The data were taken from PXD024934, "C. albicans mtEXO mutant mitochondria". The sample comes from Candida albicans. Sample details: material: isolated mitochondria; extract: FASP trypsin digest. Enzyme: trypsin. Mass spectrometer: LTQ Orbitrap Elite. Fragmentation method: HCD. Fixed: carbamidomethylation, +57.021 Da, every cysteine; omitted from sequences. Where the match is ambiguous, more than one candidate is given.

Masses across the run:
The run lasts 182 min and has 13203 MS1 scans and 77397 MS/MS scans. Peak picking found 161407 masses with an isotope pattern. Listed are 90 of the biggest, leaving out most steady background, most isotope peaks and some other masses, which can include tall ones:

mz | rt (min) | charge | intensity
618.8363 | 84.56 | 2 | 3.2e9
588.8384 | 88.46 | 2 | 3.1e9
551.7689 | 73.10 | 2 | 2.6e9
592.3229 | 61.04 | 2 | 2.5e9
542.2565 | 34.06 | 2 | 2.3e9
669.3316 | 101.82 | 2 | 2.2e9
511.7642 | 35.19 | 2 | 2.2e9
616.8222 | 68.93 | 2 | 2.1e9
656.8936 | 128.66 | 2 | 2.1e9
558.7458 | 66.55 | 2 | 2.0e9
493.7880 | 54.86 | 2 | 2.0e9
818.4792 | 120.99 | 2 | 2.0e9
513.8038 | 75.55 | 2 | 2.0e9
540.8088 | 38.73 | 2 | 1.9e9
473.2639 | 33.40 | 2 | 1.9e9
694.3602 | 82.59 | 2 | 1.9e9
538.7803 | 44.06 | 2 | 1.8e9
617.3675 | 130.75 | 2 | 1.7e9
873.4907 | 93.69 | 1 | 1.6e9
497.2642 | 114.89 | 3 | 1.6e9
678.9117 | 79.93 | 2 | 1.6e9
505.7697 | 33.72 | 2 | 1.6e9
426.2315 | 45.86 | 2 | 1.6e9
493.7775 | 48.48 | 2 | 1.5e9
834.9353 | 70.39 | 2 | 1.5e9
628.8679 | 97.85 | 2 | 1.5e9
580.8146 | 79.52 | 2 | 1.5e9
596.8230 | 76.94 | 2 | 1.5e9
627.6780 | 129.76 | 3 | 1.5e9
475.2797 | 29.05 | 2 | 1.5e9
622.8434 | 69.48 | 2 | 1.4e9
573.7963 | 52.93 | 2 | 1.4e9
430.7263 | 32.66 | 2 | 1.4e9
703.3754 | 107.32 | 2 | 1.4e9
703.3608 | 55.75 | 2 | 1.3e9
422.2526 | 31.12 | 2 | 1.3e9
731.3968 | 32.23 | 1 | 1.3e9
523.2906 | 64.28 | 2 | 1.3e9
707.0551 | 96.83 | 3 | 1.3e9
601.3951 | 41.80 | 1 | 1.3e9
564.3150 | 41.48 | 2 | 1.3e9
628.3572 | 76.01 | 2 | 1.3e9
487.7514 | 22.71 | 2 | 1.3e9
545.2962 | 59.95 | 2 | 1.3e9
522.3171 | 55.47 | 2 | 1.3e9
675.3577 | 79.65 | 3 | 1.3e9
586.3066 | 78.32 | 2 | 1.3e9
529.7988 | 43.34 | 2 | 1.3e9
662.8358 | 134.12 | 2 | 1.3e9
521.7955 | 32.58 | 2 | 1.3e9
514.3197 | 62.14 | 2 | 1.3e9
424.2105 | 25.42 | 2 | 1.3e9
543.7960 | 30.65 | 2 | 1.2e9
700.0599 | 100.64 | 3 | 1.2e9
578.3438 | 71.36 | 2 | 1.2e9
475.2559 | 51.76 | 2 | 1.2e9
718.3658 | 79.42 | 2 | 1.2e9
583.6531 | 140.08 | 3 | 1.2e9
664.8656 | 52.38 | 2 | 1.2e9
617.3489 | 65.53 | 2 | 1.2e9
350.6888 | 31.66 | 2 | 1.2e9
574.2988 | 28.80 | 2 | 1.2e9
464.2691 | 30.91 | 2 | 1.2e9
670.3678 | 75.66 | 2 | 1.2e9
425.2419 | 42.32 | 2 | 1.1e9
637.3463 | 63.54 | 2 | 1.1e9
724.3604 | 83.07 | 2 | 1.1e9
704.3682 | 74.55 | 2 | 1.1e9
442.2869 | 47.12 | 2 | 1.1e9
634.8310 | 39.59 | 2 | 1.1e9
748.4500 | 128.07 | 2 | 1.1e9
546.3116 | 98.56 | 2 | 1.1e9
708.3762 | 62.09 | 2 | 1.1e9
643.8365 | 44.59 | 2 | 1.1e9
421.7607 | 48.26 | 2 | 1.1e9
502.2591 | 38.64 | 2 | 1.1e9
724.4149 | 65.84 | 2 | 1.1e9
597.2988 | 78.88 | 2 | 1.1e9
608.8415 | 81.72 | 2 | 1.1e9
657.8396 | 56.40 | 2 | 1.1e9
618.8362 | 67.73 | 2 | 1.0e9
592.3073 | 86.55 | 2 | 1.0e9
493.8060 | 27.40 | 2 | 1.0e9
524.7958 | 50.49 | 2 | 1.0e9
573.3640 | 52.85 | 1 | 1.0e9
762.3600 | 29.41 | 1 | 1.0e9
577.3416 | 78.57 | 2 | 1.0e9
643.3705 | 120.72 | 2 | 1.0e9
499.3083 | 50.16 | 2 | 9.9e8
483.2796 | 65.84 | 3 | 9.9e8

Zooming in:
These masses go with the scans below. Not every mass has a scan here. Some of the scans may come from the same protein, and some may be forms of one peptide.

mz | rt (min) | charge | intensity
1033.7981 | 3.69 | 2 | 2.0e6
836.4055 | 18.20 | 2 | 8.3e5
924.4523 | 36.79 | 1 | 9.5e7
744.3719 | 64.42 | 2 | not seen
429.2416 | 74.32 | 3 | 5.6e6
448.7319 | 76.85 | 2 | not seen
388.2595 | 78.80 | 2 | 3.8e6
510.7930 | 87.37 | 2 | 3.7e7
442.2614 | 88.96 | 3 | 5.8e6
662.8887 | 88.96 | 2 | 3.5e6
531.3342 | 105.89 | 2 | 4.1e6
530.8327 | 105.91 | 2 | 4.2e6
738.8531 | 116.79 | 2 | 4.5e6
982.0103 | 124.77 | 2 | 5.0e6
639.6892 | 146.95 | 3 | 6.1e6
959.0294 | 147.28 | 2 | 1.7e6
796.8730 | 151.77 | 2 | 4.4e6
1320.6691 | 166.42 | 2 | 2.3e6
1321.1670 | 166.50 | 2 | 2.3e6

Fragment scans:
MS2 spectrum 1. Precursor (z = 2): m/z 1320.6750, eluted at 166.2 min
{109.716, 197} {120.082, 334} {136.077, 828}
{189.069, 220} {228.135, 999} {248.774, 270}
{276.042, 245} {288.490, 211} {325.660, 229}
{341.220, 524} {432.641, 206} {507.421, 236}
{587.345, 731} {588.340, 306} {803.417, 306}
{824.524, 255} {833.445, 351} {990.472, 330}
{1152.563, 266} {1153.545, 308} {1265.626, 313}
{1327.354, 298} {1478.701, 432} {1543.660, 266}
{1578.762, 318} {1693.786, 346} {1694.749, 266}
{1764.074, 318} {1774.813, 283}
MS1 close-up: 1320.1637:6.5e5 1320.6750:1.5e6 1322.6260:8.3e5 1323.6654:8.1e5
Ion assignments:
- 228.14: b2
- 136.08: imm. Y
- 587.35: y5
- 341.22: b3
- 833.45: b7
- 1693.79: y14
- 1578.76: y13
- 803.42: y7
- 1152.56: y9
Peptide candidates: {"LNLYSELIDTPDLYWSEPTLEK as its M+1 isotope": 0.90}

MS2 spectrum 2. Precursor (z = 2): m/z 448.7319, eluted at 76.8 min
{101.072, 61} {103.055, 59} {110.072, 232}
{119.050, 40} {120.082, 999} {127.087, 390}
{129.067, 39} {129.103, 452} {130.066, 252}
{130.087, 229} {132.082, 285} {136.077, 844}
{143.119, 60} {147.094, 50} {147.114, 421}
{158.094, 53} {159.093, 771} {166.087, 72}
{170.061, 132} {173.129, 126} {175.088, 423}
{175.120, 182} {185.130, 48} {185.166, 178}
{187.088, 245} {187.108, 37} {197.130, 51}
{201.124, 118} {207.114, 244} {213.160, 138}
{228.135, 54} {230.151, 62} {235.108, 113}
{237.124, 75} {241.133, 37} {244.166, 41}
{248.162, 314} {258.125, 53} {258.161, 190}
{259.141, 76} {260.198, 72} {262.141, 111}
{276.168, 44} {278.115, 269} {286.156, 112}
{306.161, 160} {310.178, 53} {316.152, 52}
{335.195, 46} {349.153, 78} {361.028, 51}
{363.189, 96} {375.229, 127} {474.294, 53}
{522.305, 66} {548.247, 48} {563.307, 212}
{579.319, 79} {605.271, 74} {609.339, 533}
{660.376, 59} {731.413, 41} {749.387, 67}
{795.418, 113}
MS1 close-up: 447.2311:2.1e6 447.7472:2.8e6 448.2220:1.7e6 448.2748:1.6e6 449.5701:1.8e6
Ion assignments:
- 120.08: imm. F
- 159.09: imm. W
- 129.10: y1-H2O
- 147.11: y1
- 248.16: y2
- 130.09: y1-NH3
- 563.31: y5
- 306.16: a2
- 363.19: y3
- 749.39: y6
- 230.15: y2-H2O
- 316.15: internal-SLD
Peptide candidates: {"FWSLDTK": 0.98}

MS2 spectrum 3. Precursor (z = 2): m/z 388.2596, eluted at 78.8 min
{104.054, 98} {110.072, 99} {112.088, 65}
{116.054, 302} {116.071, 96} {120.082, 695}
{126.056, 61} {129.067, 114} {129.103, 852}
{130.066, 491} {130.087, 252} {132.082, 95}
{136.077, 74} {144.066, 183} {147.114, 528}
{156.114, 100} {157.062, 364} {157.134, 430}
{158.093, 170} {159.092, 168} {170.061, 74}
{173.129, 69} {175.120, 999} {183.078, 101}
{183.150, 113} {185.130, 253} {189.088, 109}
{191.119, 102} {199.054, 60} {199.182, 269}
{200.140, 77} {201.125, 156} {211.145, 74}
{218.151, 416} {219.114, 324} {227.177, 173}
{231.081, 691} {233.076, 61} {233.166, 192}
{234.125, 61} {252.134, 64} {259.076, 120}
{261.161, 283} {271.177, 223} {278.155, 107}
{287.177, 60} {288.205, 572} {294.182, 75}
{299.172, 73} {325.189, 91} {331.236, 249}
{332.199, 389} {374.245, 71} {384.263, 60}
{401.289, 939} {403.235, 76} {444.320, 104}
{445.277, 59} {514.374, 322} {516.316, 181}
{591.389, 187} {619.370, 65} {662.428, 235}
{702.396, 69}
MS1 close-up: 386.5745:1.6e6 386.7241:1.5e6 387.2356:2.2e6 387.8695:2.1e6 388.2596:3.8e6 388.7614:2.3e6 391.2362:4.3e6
Ion assignments:
- 129.10: y1-H2O
- 120.08: imm. F
- 147.11: y1
- 157.13: a2
- 218.15: y2
- 332.20: b3
- 185.13: b2
- 130.09: y1-NH3
- 331.24: y3
- 662.43: y6
- 591.39: y5
- 201.13: y2-NH3
- 444.32: y4
- 200.14: y2-H2O
- 374.25: internal-FLI
Peptide candidates: {"IAFLIAK": 0.90, "ALFLLAK": 0.05}

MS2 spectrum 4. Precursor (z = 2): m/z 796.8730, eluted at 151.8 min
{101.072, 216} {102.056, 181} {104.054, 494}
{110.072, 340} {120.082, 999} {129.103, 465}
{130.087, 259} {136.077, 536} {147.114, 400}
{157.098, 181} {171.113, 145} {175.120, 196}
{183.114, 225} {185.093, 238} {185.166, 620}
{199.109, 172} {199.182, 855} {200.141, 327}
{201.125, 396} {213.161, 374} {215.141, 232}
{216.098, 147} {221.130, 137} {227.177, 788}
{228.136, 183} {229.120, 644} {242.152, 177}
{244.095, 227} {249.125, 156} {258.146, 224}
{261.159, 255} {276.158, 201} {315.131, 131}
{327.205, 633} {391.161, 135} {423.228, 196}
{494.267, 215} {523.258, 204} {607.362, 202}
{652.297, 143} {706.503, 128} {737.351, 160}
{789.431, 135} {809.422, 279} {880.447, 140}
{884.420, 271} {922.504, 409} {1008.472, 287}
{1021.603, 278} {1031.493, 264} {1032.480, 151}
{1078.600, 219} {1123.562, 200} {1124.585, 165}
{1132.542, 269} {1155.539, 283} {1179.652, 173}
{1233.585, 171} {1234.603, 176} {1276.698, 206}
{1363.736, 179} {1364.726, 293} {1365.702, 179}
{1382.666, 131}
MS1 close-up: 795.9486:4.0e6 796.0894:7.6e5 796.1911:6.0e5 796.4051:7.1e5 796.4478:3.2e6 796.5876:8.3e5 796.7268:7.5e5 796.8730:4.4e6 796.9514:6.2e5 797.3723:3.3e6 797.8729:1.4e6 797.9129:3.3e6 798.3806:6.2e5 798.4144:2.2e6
Ion assignments:
- 120.08: imm. F
- 229.12: b2
- 104.05: imm. M
- 129.10: y1-H2O
- 147.11: y1
- 201.13: a2
- 884.42: y7
- 1132.54: y9
- 1031.49: y8
- 130.09: y1-NH3
- 258.15: y2-H2O
- 494.27: y4
- 276.16: y2
- 423.23: y3
- 102.06: imm. E
- 1233.59: y10
- 737.35: y6
- 391.16: internal-FNE
- 315.13: internal-NEA
Peptide candidates: {"IDMTTFFNEAFEK": 0.99}

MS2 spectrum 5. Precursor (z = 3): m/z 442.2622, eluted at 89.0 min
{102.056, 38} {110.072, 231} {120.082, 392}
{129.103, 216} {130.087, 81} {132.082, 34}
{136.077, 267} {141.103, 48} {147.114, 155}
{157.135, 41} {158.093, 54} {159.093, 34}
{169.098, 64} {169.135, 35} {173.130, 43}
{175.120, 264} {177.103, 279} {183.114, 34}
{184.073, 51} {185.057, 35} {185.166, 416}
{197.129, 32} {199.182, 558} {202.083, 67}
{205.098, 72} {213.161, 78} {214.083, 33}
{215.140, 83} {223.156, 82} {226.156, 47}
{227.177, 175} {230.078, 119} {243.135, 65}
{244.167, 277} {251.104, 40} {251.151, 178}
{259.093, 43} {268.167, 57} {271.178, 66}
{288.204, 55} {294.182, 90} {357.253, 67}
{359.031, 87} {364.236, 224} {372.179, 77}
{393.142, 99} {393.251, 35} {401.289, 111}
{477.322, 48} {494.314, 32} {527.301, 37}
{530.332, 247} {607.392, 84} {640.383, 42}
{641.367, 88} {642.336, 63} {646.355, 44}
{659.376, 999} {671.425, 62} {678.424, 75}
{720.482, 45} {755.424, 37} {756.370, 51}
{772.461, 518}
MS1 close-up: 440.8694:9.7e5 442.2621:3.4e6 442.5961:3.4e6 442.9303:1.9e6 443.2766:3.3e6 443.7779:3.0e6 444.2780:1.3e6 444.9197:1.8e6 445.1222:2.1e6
Ion assignments:
- 185.17: a2
- 244.17: y2
- 136.08: imm. Y
- 110.07: imm. H
- 364.24: internal-LLH
- 129.10: y1-H2O
- 147.11: y1
- 393.14: internal-NDY
- 607.39: y5
- 130.09: y1-NH3
- 213.16: b2
- 357.25: y3
- 477.32: internal-LLHI
- 226.16: y2-H2O
- 720.48: y6
- 527.30: internal-YLLH
- 494.31: y4
Peptide candidates: {"VINDYLLHIPK": 0.99}

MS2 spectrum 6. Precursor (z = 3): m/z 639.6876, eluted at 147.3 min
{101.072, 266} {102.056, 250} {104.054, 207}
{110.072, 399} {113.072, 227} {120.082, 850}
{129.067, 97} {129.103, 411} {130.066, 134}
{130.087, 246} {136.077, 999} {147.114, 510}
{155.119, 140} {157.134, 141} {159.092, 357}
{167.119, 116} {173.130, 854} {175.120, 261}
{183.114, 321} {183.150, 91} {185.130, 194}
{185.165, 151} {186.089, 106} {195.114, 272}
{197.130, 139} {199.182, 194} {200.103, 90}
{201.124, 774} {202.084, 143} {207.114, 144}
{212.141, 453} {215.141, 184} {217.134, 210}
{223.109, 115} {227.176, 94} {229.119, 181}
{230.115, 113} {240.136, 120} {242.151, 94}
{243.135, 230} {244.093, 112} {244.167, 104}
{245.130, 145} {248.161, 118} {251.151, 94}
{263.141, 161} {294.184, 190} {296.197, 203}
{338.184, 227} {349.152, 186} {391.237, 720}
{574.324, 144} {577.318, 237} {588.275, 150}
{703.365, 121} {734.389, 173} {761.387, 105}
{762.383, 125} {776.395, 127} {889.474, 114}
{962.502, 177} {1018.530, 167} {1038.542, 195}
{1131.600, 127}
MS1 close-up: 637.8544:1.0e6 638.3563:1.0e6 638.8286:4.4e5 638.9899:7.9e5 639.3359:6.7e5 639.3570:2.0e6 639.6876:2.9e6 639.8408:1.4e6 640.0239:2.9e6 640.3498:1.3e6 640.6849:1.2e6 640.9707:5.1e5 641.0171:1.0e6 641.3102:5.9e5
Ion assignments:
- 136.08: imm. Y
- 173.13: a2
- 201.12: b2
- 147.11: y1
- 129.10: y1-H2O
- 110.07: imm. H
- 183.11: b2-H2O
- 101.07: imm. Q
- 102.06: imm. E
- 130.09: y1-NH3
- 296.20: b3-H2O
- 1018.53: y8
- 1131.60: y9
- 248.16: y2
- 889.47: y7
Peptide candidates: {"LSILETQLEDYLHLTK as its M+1 isotope": 0.90}

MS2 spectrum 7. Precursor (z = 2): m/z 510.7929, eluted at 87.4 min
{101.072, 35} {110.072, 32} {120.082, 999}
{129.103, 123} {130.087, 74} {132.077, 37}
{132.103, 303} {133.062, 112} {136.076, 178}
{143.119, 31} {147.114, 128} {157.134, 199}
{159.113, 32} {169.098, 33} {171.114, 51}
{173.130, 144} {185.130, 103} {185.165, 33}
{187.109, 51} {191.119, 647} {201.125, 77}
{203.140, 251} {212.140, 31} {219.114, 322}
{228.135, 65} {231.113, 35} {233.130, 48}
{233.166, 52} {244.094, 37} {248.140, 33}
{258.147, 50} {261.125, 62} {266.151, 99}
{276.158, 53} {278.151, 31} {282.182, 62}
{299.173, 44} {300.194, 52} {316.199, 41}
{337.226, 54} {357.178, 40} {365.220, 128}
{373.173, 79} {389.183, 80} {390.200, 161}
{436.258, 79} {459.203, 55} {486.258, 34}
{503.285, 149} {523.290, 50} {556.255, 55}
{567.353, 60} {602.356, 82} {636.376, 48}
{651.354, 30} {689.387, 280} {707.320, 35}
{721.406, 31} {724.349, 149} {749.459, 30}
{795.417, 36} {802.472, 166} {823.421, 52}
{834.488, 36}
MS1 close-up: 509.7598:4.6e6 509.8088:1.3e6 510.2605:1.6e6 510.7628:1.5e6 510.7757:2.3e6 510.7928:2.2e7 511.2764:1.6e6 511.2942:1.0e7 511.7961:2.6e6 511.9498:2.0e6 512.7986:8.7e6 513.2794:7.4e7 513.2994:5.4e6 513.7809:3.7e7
Ion assignments:
- 120.08: imm. F
- 191.12: a2
- 219.11: b2
- 689.39: y6
- 802.47: y7
- 390.20: y3
- 503.29: y4
- 173.13: internal-LS-CO
- 147.11: y1
- 129.10: y1-H2O
- 602.36: y5
- 373.17: y3-NH3
- 201.13: internal-LS
- 130.09: y1-NH3
- 228.14: internal-LN
- 282.18: internal-LSV-H2O
- 276.16: y2
- 300.19: internal-LSV
- 187.11: internal-SV
- 258.15: y2-H2O
- 357.18: internal-LNE
- 244.09: internal-NE
- 486.26: y4-NH3
- 169.10: internal-SV-H2O
- 159.11: internal-SV-CO
Peptide candidates: {"AFLSVLNEK": 0.99}

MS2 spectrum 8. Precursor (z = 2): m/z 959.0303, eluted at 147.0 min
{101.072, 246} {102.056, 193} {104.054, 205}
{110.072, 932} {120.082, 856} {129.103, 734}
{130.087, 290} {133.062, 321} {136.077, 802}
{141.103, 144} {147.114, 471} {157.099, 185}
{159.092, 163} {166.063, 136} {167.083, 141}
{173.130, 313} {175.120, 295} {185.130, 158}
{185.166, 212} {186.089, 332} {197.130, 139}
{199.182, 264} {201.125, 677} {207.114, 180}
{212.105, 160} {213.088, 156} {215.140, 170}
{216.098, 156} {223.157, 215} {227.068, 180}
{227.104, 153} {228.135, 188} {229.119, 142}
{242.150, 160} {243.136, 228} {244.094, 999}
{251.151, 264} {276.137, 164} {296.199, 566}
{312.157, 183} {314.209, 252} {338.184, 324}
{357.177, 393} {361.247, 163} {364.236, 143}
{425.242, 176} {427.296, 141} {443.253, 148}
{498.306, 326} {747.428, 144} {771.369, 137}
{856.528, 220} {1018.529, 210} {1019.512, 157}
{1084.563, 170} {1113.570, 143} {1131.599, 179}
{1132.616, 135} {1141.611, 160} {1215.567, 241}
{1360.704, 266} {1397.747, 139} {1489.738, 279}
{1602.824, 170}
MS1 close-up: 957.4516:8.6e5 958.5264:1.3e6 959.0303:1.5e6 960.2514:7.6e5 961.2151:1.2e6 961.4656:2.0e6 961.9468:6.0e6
Ion assignments:
- 110.07: imm. H
- 136.08: imm. Y
- 129.10: y1-H2O
- 201.13: b2
- 296.20: b3-H2O
- 147.11: y1
- 498.31: y4
- 173.13: a2
- 130.09: y1-NH3
- 1489.74: y12
- 1360.70: y11
- 314.21: b3
- 101.07: imm. Q
- 1018.53: y8
- 102.06: imm. E
- 1131.60: y9
- 1602.82: y13
- 361.25: y3
- 443.25: internal-SILE
- 364.24: internal-LHL
- 427.30: b4
Peptide candidates: {"LSILETQLEDYLHLTK as its M+1 isotope": 0.99}

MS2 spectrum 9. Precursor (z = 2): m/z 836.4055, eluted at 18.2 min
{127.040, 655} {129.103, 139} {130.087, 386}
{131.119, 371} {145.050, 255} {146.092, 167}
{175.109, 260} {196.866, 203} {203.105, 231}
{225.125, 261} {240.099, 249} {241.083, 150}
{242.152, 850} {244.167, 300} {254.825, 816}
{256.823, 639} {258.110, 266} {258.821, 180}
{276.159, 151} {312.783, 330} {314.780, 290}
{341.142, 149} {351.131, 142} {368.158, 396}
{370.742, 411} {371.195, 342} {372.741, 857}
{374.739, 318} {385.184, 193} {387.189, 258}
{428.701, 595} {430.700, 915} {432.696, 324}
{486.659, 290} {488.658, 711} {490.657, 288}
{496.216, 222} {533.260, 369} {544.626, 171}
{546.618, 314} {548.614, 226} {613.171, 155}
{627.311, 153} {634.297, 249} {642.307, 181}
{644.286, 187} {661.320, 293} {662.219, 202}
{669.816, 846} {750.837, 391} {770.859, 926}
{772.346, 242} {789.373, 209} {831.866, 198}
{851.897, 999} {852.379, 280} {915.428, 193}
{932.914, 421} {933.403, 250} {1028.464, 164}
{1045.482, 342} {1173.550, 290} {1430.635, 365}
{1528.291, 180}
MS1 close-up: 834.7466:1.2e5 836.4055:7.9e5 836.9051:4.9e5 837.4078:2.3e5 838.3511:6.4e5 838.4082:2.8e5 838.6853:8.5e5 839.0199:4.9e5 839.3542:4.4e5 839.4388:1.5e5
Ion assignments:
- 770.86: y12-H2O^2+
- 242.15: b2
- 130.09: y1-NH3
- 533.26: y4
- 1430.64: y11
- 371.20: b3
- 1045.48: y8
- 661.32: y5
- 1173.55: y9
- 225.13: b2-NH3
- 387.19: y3-H2O
- 772.35: y6-NH3
- 789.37: y6
- 385.18: internal-QQQ
- 644.29: y5-NH3
- 642.31: y10-H2O^2+
- 1028.46: y8-NH3
- 627.31: b5
- 276.16: y2
- 129.10: y1-H2O
Peptide candidates: {"LQEQQQQQQQEEK": 0.99}

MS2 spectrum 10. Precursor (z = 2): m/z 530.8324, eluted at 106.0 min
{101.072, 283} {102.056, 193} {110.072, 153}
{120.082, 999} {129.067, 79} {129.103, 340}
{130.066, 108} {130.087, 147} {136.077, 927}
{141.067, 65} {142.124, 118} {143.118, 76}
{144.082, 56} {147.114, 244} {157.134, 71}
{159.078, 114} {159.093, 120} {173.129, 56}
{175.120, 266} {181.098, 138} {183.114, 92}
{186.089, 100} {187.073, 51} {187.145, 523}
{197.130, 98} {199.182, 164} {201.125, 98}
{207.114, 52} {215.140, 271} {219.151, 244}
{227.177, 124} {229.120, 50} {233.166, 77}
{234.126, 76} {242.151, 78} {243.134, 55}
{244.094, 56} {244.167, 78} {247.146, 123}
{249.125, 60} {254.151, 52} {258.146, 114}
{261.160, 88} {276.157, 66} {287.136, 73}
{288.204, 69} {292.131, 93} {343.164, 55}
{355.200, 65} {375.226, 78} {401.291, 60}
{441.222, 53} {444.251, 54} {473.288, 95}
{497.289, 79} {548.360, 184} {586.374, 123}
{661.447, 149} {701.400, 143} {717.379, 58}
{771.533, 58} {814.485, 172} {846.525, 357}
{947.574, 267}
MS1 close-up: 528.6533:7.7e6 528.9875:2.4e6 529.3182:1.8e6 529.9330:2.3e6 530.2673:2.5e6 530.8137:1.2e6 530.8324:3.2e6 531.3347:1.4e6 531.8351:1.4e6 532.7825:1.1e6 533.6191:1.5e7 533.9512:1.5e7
Ion assignments:
- 120.08: imm. F
- 187.15: a2
- 846.53: y7
- 101.07: imm. Q
- 215.14: b2
- 947.57: y8
- 175.12: y1
- 548.36: y4
- 661.45: y5
- 197.13: b2-H2O
- 244.17: a3
- 287.14: internal-TGQ
- 288.20: y2
- 401.29: y3
- 254.15: b3-H2O
Peptide candidates: {"ITGQLFLLR": 0.99}

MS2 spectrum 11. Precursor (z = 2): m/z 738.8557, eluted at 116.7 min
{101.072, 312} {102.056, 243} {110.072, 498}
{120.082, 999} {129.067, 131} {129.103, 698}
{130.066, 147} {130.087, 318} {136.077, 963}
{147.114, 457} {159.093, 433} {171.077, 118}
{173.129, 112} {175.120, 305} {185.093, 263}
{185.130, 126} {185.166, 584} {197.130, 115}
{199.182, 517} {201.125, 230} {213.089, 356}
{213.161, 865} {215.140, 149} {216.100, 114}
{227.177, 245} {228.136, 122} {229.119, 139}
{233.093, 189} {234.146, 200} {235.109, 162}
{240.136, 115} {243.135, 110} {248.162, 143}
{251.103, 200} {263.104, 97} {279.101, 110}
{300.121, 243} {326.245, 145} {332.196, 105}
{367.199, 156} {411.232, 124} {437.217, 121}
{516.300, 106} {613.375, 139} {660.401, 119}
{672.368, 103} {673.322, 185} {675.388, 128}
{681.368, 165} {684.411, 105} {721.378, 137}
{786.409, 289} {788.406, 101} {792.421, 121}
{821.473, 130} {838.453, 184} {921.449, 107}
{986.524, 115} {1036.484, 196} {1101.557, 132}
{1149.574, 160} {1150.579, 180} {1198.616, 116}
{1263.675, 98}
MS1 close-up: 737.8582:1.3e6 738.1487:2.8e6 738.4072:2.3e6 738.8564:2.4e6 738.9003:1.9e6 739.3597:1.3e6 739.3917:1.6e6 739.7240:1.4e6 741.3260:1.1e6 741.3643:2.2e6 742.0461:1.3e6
Ion assignments:
- 120.08: imm. F
- 136.08: imm. Y
- 129.10: y1-H2O
- 147.11: y1
- 130.09: y1-NH3
- 786.41: y6
- 300.12: internal-PDS
- 251.10: a2
- 673.32: y5
- 248.16: y2
- 1101.56: y9
- 411.23: y3
- 1198.62: y10
- 986.52: y8
- 279.10: b2
Peptide candidates: {"YDPDSIIFDYTK": 0.99}
Likely co-fragmented peptide: VLILDEATSALDSK/2 at m/z 737.91, with b2 213.16, y2 234.15, b3 326.25, y7 721.38, y10 1036.48, y11 1149.57

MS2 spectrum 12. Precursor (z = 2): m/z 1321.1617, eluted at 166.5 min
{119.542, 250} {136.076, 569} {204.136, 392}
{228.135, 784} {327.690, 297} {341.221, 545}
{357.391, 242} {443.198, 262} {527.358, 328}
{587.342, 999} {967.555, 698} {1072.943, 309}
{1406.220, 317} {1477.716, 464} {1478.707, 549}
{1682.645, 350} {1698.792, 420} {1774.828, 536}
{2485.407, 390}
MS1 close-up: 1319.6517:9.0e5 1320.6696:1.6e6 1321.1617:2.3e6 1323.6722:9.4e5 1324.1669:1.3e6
Ion assignments:
- 587.34: y5
- 228.14: b2
- 136.08: imm. Y
- 1478.71: y12 M+1
- 341.22: b3
- 1477.72: y12
Peptide candidates: {"LNLYSELIDTPDLYWSEPTLEK as its M+2 isotope": 0.60, "something unlisted": 0.40}

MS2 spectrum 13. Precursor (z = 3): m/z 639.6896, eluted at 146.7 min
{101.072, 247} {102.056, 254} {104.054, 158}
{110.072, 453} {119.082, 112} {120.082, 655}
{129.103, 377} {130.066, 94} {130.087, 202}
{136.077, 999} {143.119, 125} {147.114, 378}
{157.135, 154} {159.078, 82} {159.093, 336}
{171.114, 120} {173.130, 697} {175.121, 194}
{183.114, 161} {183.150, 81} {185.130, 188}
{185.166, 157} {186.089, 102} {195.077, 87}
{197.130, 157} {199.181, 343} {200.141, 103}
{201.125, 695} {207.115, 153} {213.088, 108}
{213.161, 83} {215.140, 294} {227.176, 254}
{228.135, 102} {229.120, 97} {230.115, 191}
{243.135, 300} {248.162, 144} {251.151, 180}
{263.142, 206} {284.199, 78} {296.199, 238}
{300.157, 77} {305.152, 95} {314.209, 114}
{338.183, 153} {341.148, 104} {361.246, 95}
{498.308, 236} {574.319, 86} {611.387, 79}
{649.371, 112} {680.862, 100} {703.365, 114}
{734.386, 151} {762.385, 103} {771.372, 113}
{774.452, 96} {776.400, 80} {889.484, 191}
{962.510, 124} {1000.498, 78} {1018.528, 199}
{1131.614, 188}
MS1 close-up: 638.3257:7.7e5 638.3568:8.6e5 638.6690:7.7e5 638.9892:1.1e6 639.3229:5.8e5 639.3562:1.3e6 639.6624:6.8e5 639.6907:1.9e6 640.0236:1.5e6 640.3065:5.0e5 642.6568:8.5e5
Ion assignments:
- 136.08: imm. Y
- 173.13: a2
- 201.13: b2
- 110.07: imm. H
- 147.11: y1
- 129.10: y1-H2O
- 199.18: internal-IL-CO
- 243.14: internal-LE
- 215.14: internal-LT
- 102.06: imm. E
- 227.18: internal-IL
- 101.07: imm. Q
- 296.20: b3-H2O
- 498.31: y4
- 130.09: y1-NH3
- 1018.53: y8
- 230.12: internal-TQ
- 889.48: y7
- 1131.61: y9
- 251.15: internal-LH
- 183.11: b2-H2O
- 197.13: internal-LT-H2O
- 248.16: y2
- 314.21: b3
- 680.86: y11^2+
- 774.45: y6
- 361.25: y3
- 611.39: y5
Peptide candidates: {"LSILETQLEDYLHLTK as its M+1 isotope": 0.99}

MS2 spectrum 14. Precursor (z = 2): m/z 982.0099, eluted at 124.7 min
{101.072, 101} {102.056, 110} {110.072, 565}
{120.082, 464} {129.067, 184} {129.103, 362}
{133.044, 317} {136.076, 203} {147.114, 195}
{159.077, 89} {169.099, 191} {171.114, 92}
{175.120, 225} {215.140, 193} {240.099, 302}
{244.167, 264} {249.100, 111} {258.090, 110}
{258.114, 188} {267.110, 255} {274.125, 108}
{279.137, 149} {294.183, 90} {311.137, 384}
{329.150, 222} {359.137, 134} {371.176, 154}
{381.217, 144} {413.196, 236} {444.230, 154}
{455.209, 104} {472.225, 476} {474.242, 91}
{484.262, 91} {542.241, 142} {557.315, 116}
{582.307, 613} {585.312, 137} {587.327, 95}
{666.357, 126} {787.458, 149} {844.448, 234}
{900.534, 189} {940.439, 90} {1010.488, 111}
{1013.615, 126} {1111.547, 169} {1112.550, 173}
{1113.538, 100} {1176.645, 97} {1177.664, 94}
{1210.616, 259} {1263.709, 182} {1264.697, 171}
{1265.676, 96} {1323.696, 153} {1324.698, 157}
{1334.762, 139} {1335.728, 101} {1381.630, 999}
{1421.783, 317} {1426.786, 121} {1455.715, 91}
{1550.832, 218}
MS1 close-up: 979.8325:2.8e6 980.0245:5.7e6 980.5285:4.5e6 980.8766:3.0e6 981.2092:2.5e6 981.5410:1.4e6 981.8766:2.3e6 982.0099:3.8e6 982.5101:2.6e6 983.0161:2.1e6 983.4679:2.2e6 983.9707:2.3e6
Ion assignments:
- 110.07: imm. H
- 120.08: imm. F
- 1421.78: y13
- 413.20: b3
- 844.45: y15^2+
- 175.12: y1
- 1550.83: y14
- 136.08: imm. Y
- 900.53: y8
- 1263.71: y11
- 787.46: y7
- 542.24: b4
- 1334.76: y12
- 1013.62: y9
- 102.06: imm. E
- 101.07: imm. Q
- 587.33: y5
- 474.24: y4
Peptide candidates: {"FQHESASYILSLLNANR": 0.99}

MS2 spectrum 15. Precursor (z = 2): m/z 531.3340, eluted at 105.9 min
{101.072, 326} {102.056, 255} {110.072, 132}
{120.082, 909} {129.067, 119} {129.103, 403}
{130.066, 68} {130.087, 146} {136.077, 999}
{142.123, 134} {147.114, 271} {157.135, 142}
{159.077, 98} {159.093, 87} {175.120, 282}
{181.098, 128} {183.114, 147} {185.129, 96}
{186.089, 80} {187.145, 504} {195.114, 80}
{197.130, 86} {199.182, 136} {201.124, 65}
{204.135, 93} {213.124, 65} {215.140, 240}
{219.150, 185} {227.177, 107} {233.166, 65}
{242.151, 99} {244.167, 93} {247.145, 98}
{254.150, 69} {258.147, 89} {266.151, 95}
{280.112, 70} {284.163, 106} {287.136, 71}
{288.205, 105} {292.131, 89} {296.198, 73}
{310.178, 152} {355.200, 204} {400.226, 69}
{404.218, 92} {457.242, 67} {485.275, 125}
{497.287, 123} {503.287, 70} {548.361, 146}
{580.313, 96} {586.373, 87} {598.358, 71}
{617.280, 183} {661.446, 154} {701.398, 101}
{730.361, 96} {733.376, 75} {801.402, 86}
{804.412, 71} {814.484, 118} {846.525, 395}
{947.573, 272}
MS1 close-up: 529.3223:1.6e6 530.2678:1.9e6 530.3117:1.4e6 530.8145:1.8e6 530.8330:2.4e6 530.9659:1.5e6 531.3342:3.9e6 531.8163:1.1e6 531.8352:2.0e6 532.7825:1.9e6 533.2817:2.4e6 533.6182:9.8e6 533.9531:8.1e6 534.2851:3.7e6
Ion assignments:
- 120.08: imm. F
- 187.15: a2
- 846.53: y7
- 101.07: imm. Q
- 175.12: y1
- 947.57: y8
- 215.14: b2
- 661.45: y5
- 548.36: y4
- 288.21: y2
- 244.17: a3
- 197.13: b2-H2O
- 287.14: internal-TGQ
- 254.15: b3-H2O
- 400.23: b4
Peptide candidates: {"ITGQLFLLR as its M+1 isotope": 0.99}

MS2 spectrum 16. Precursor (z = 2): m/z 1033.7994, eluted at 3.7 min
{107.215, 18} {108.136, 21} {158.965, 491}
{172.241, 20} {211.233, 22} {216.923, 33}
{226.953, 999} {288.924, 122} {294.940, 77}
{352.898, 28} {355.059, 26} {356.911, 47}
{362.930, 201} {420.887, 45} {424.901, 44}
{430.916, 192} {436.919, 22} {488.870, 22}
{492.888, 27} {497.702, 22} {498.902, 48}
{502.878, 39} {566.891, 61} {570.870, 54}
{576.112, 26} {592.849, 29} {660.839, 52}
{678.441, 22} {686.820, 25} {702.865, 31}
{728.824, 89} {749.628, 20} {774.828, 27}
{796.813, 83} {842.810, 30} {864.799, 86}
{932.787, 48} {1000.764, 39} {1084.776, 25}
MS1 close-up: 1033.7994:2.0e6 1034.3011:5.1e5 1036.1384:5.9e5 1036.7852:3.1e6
Ion assignments: no assignments
Peptide candidates: unassigned

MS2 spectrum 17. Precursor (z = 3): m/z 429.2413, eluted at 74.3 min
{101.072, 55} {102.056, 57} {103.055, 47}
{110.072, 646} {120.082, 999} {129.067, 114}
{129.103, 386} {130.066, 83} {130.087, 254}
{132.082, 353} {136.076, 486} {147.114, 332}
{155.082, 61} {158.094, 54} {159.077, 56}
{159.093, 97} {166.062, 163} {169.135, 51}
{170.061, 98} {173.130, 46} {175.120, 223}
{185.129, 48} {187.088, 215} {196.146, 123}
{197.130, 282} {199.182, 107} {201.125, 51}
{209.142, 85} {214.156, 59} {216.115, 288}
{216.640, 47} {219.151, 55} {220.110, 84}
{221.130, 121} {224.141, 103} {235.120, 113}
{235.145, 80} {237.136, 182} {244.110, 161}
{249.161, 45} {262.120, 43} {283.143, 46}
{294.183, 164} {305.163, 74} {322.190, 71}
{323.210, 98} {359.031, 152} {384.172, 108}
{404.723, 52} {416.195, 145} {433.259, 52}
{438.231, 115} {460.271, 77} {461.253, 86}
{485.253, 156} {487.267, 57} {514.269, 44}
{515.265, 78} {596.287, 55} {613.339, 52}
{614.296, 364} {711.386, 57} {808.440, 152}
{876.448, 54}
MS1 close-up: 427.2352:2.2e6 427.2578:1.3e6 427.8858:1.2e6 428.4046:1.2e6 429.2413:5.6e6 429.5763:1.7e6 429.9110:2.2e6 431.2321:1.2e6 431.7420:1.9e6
Ion assignments:
- 120.08: imm. F
- 110.07: imm. H
- 129.10: y1-H2O
- 147.11: y1
- 197.13: y3^2+
- 130.09: y1-NH3
- 294.18: y2
- 808.44: y7
- 416.20: internal-PGFN
- 438.23: b8-H2O^2+
- 224.14: b2-H2O
- 323.21: b3-H2O
- 461.25: b4-NH3
- 515.27: internal-PGFNV
- 460.27: b4-H2O
- 214.16: a2
- 711.39: y6
- 101.07: a1
- 876.45: b8-NH3
- 404.72: y7^2+
Peptide candidates: {"QIVHPGFNVFK": 0.99}

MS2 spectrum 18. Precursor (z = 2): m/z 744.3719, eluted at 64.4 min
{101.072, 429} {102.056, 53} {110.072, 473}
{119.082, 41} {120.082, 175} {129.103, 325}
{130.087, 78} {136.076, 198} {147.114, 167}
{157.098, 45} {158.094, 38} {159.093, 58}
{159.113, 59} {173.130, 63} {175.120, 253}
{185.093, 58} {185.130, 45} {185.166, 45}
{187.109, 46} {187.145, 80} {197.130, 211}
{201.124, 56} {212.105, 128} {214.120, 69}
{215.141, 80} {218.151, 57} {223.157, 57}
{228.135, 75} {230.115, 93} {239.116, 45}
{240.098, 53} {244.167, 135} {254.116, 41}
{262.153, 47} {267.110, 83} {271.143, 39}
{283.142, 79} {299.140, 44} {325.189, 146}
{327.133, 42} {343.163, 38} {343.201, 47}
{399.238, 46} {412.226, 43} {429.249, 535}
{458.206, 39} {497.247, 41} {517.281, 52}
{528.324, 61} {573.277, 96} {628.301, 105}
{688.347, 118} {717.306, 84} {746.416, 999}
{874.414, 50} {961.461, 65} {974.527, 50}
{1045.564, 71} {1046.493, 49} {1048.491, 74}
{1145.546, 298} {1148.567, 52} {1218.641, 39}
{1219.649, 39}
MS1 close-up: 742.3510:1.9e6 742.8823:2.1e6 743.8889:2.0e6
Ion assignments:
- 429.25: y4
- 101.07: imm. Q
- 129.10: y1-H2O
- 1145.55: y10
- 197.13: b2-H2O
- 147.11: y1
- 325.19: b3-H2O
- 688.35: y6
- 628.30: y11-H2O^2+
- 573.28: y10^2+
- 717.31: internal-PSSWCV
- 187.15: a2
- 215.14: b2
- 283.14: internal-PNA
- 130.09: y1-NH3
- 1048.49: y9
- 961.46: y8
- 528.32: y5
- 159.09: imm. W
- 218.15: y2
- 201.12: y2-NH3
- 343.20: b3
- 412.23: y4-NH3
- 458.21: internal-PSSW
Peptide candidates: {"ITQPSSWCVPNAK": 0.99}

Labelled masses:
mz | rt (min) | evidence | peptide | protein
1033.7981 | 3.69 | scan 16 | unknown | -
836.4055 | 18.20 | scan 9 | LQEQQQQQQQEEK | MNN4
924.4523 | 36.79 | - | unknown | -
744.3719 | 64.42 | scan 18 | ITQPSSWCVPNAK | MNN4
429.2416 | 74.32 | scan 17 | QIVHPGFNVFK | MNN4
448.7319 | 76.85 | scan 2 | FWSLDTK | MNN4
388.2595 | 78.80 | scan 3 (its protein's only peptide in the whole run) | IAFLIAK | SCT2 (rests on one peptide)
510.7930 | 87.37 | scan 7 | AFLSVLNEK | DUF155 domain-containing protein (A0A1D8PJF1)
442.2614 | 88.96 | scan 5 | VINDYLLHIPK | MNN4
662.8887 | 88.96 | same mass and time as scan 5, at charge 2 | VINDYLLHIPK | MNN4
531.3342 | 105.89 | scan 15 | ITGQLFLLR as its M+1 isotope | DUF155 domain-containing protein (A0A1D8PJF1)
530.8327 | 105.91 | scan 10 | ITGQLFLLR | DUF155 domain-containing protein (A0A1D8PJF1)
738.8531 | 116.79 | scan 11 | YDPDSIIFDYTK | MNN4
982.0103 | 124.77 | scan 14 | FQHESASYILSLLNANR | DUF155 domain-containing protein (A0A1D8PJF1)
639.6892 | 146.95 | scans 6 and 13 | LSILETQLEDYLHLTK as its M+1 isotope | DUF155 domain-containing protein (A0A1D8PJF1)
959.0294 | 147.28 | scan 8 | LSILETQLEDYLHLTK as its M+1 isotope | DUF155 domain-containing protein (A0A1D8PJF1)
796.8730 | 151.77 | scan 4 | IDMTTFFNEAFEK | MNN4
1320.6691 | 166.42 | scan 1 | LNLYSELIDTPDLYWSEPTLEK as its M+1 isotope | DUF155 domain-containing protein (A0A1D8PJF1)
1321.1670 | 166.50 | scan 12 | LNLYSELIDTPDLYWSEPTLEK as its M+2 isotope (uncertain) | DUF155 domain-containing protein (A0A1D8PJF1), if the peptide is right

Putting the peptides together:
- Scans 1, 6, 7, 8, 10, 13, 14 and 15: 5 peptides of DUF155 domain-containing protein (CAALFM_C302290WA, A0A1D8PJF1). These scans cover residues 72-88, 240-255, 277-285, 288-309 and 340-348 of its 390 residues. Scan 12 may belong here too.
- Scans 2, 4, 5, 9, 11, 17 and 18: 7 peptides of Mnn4p (MNN4, Q8TG35). These scans cover residues 104-110, 305-317, 353-365, 385-397, 406-416, 502-512 and 517-528 of its 997 residues.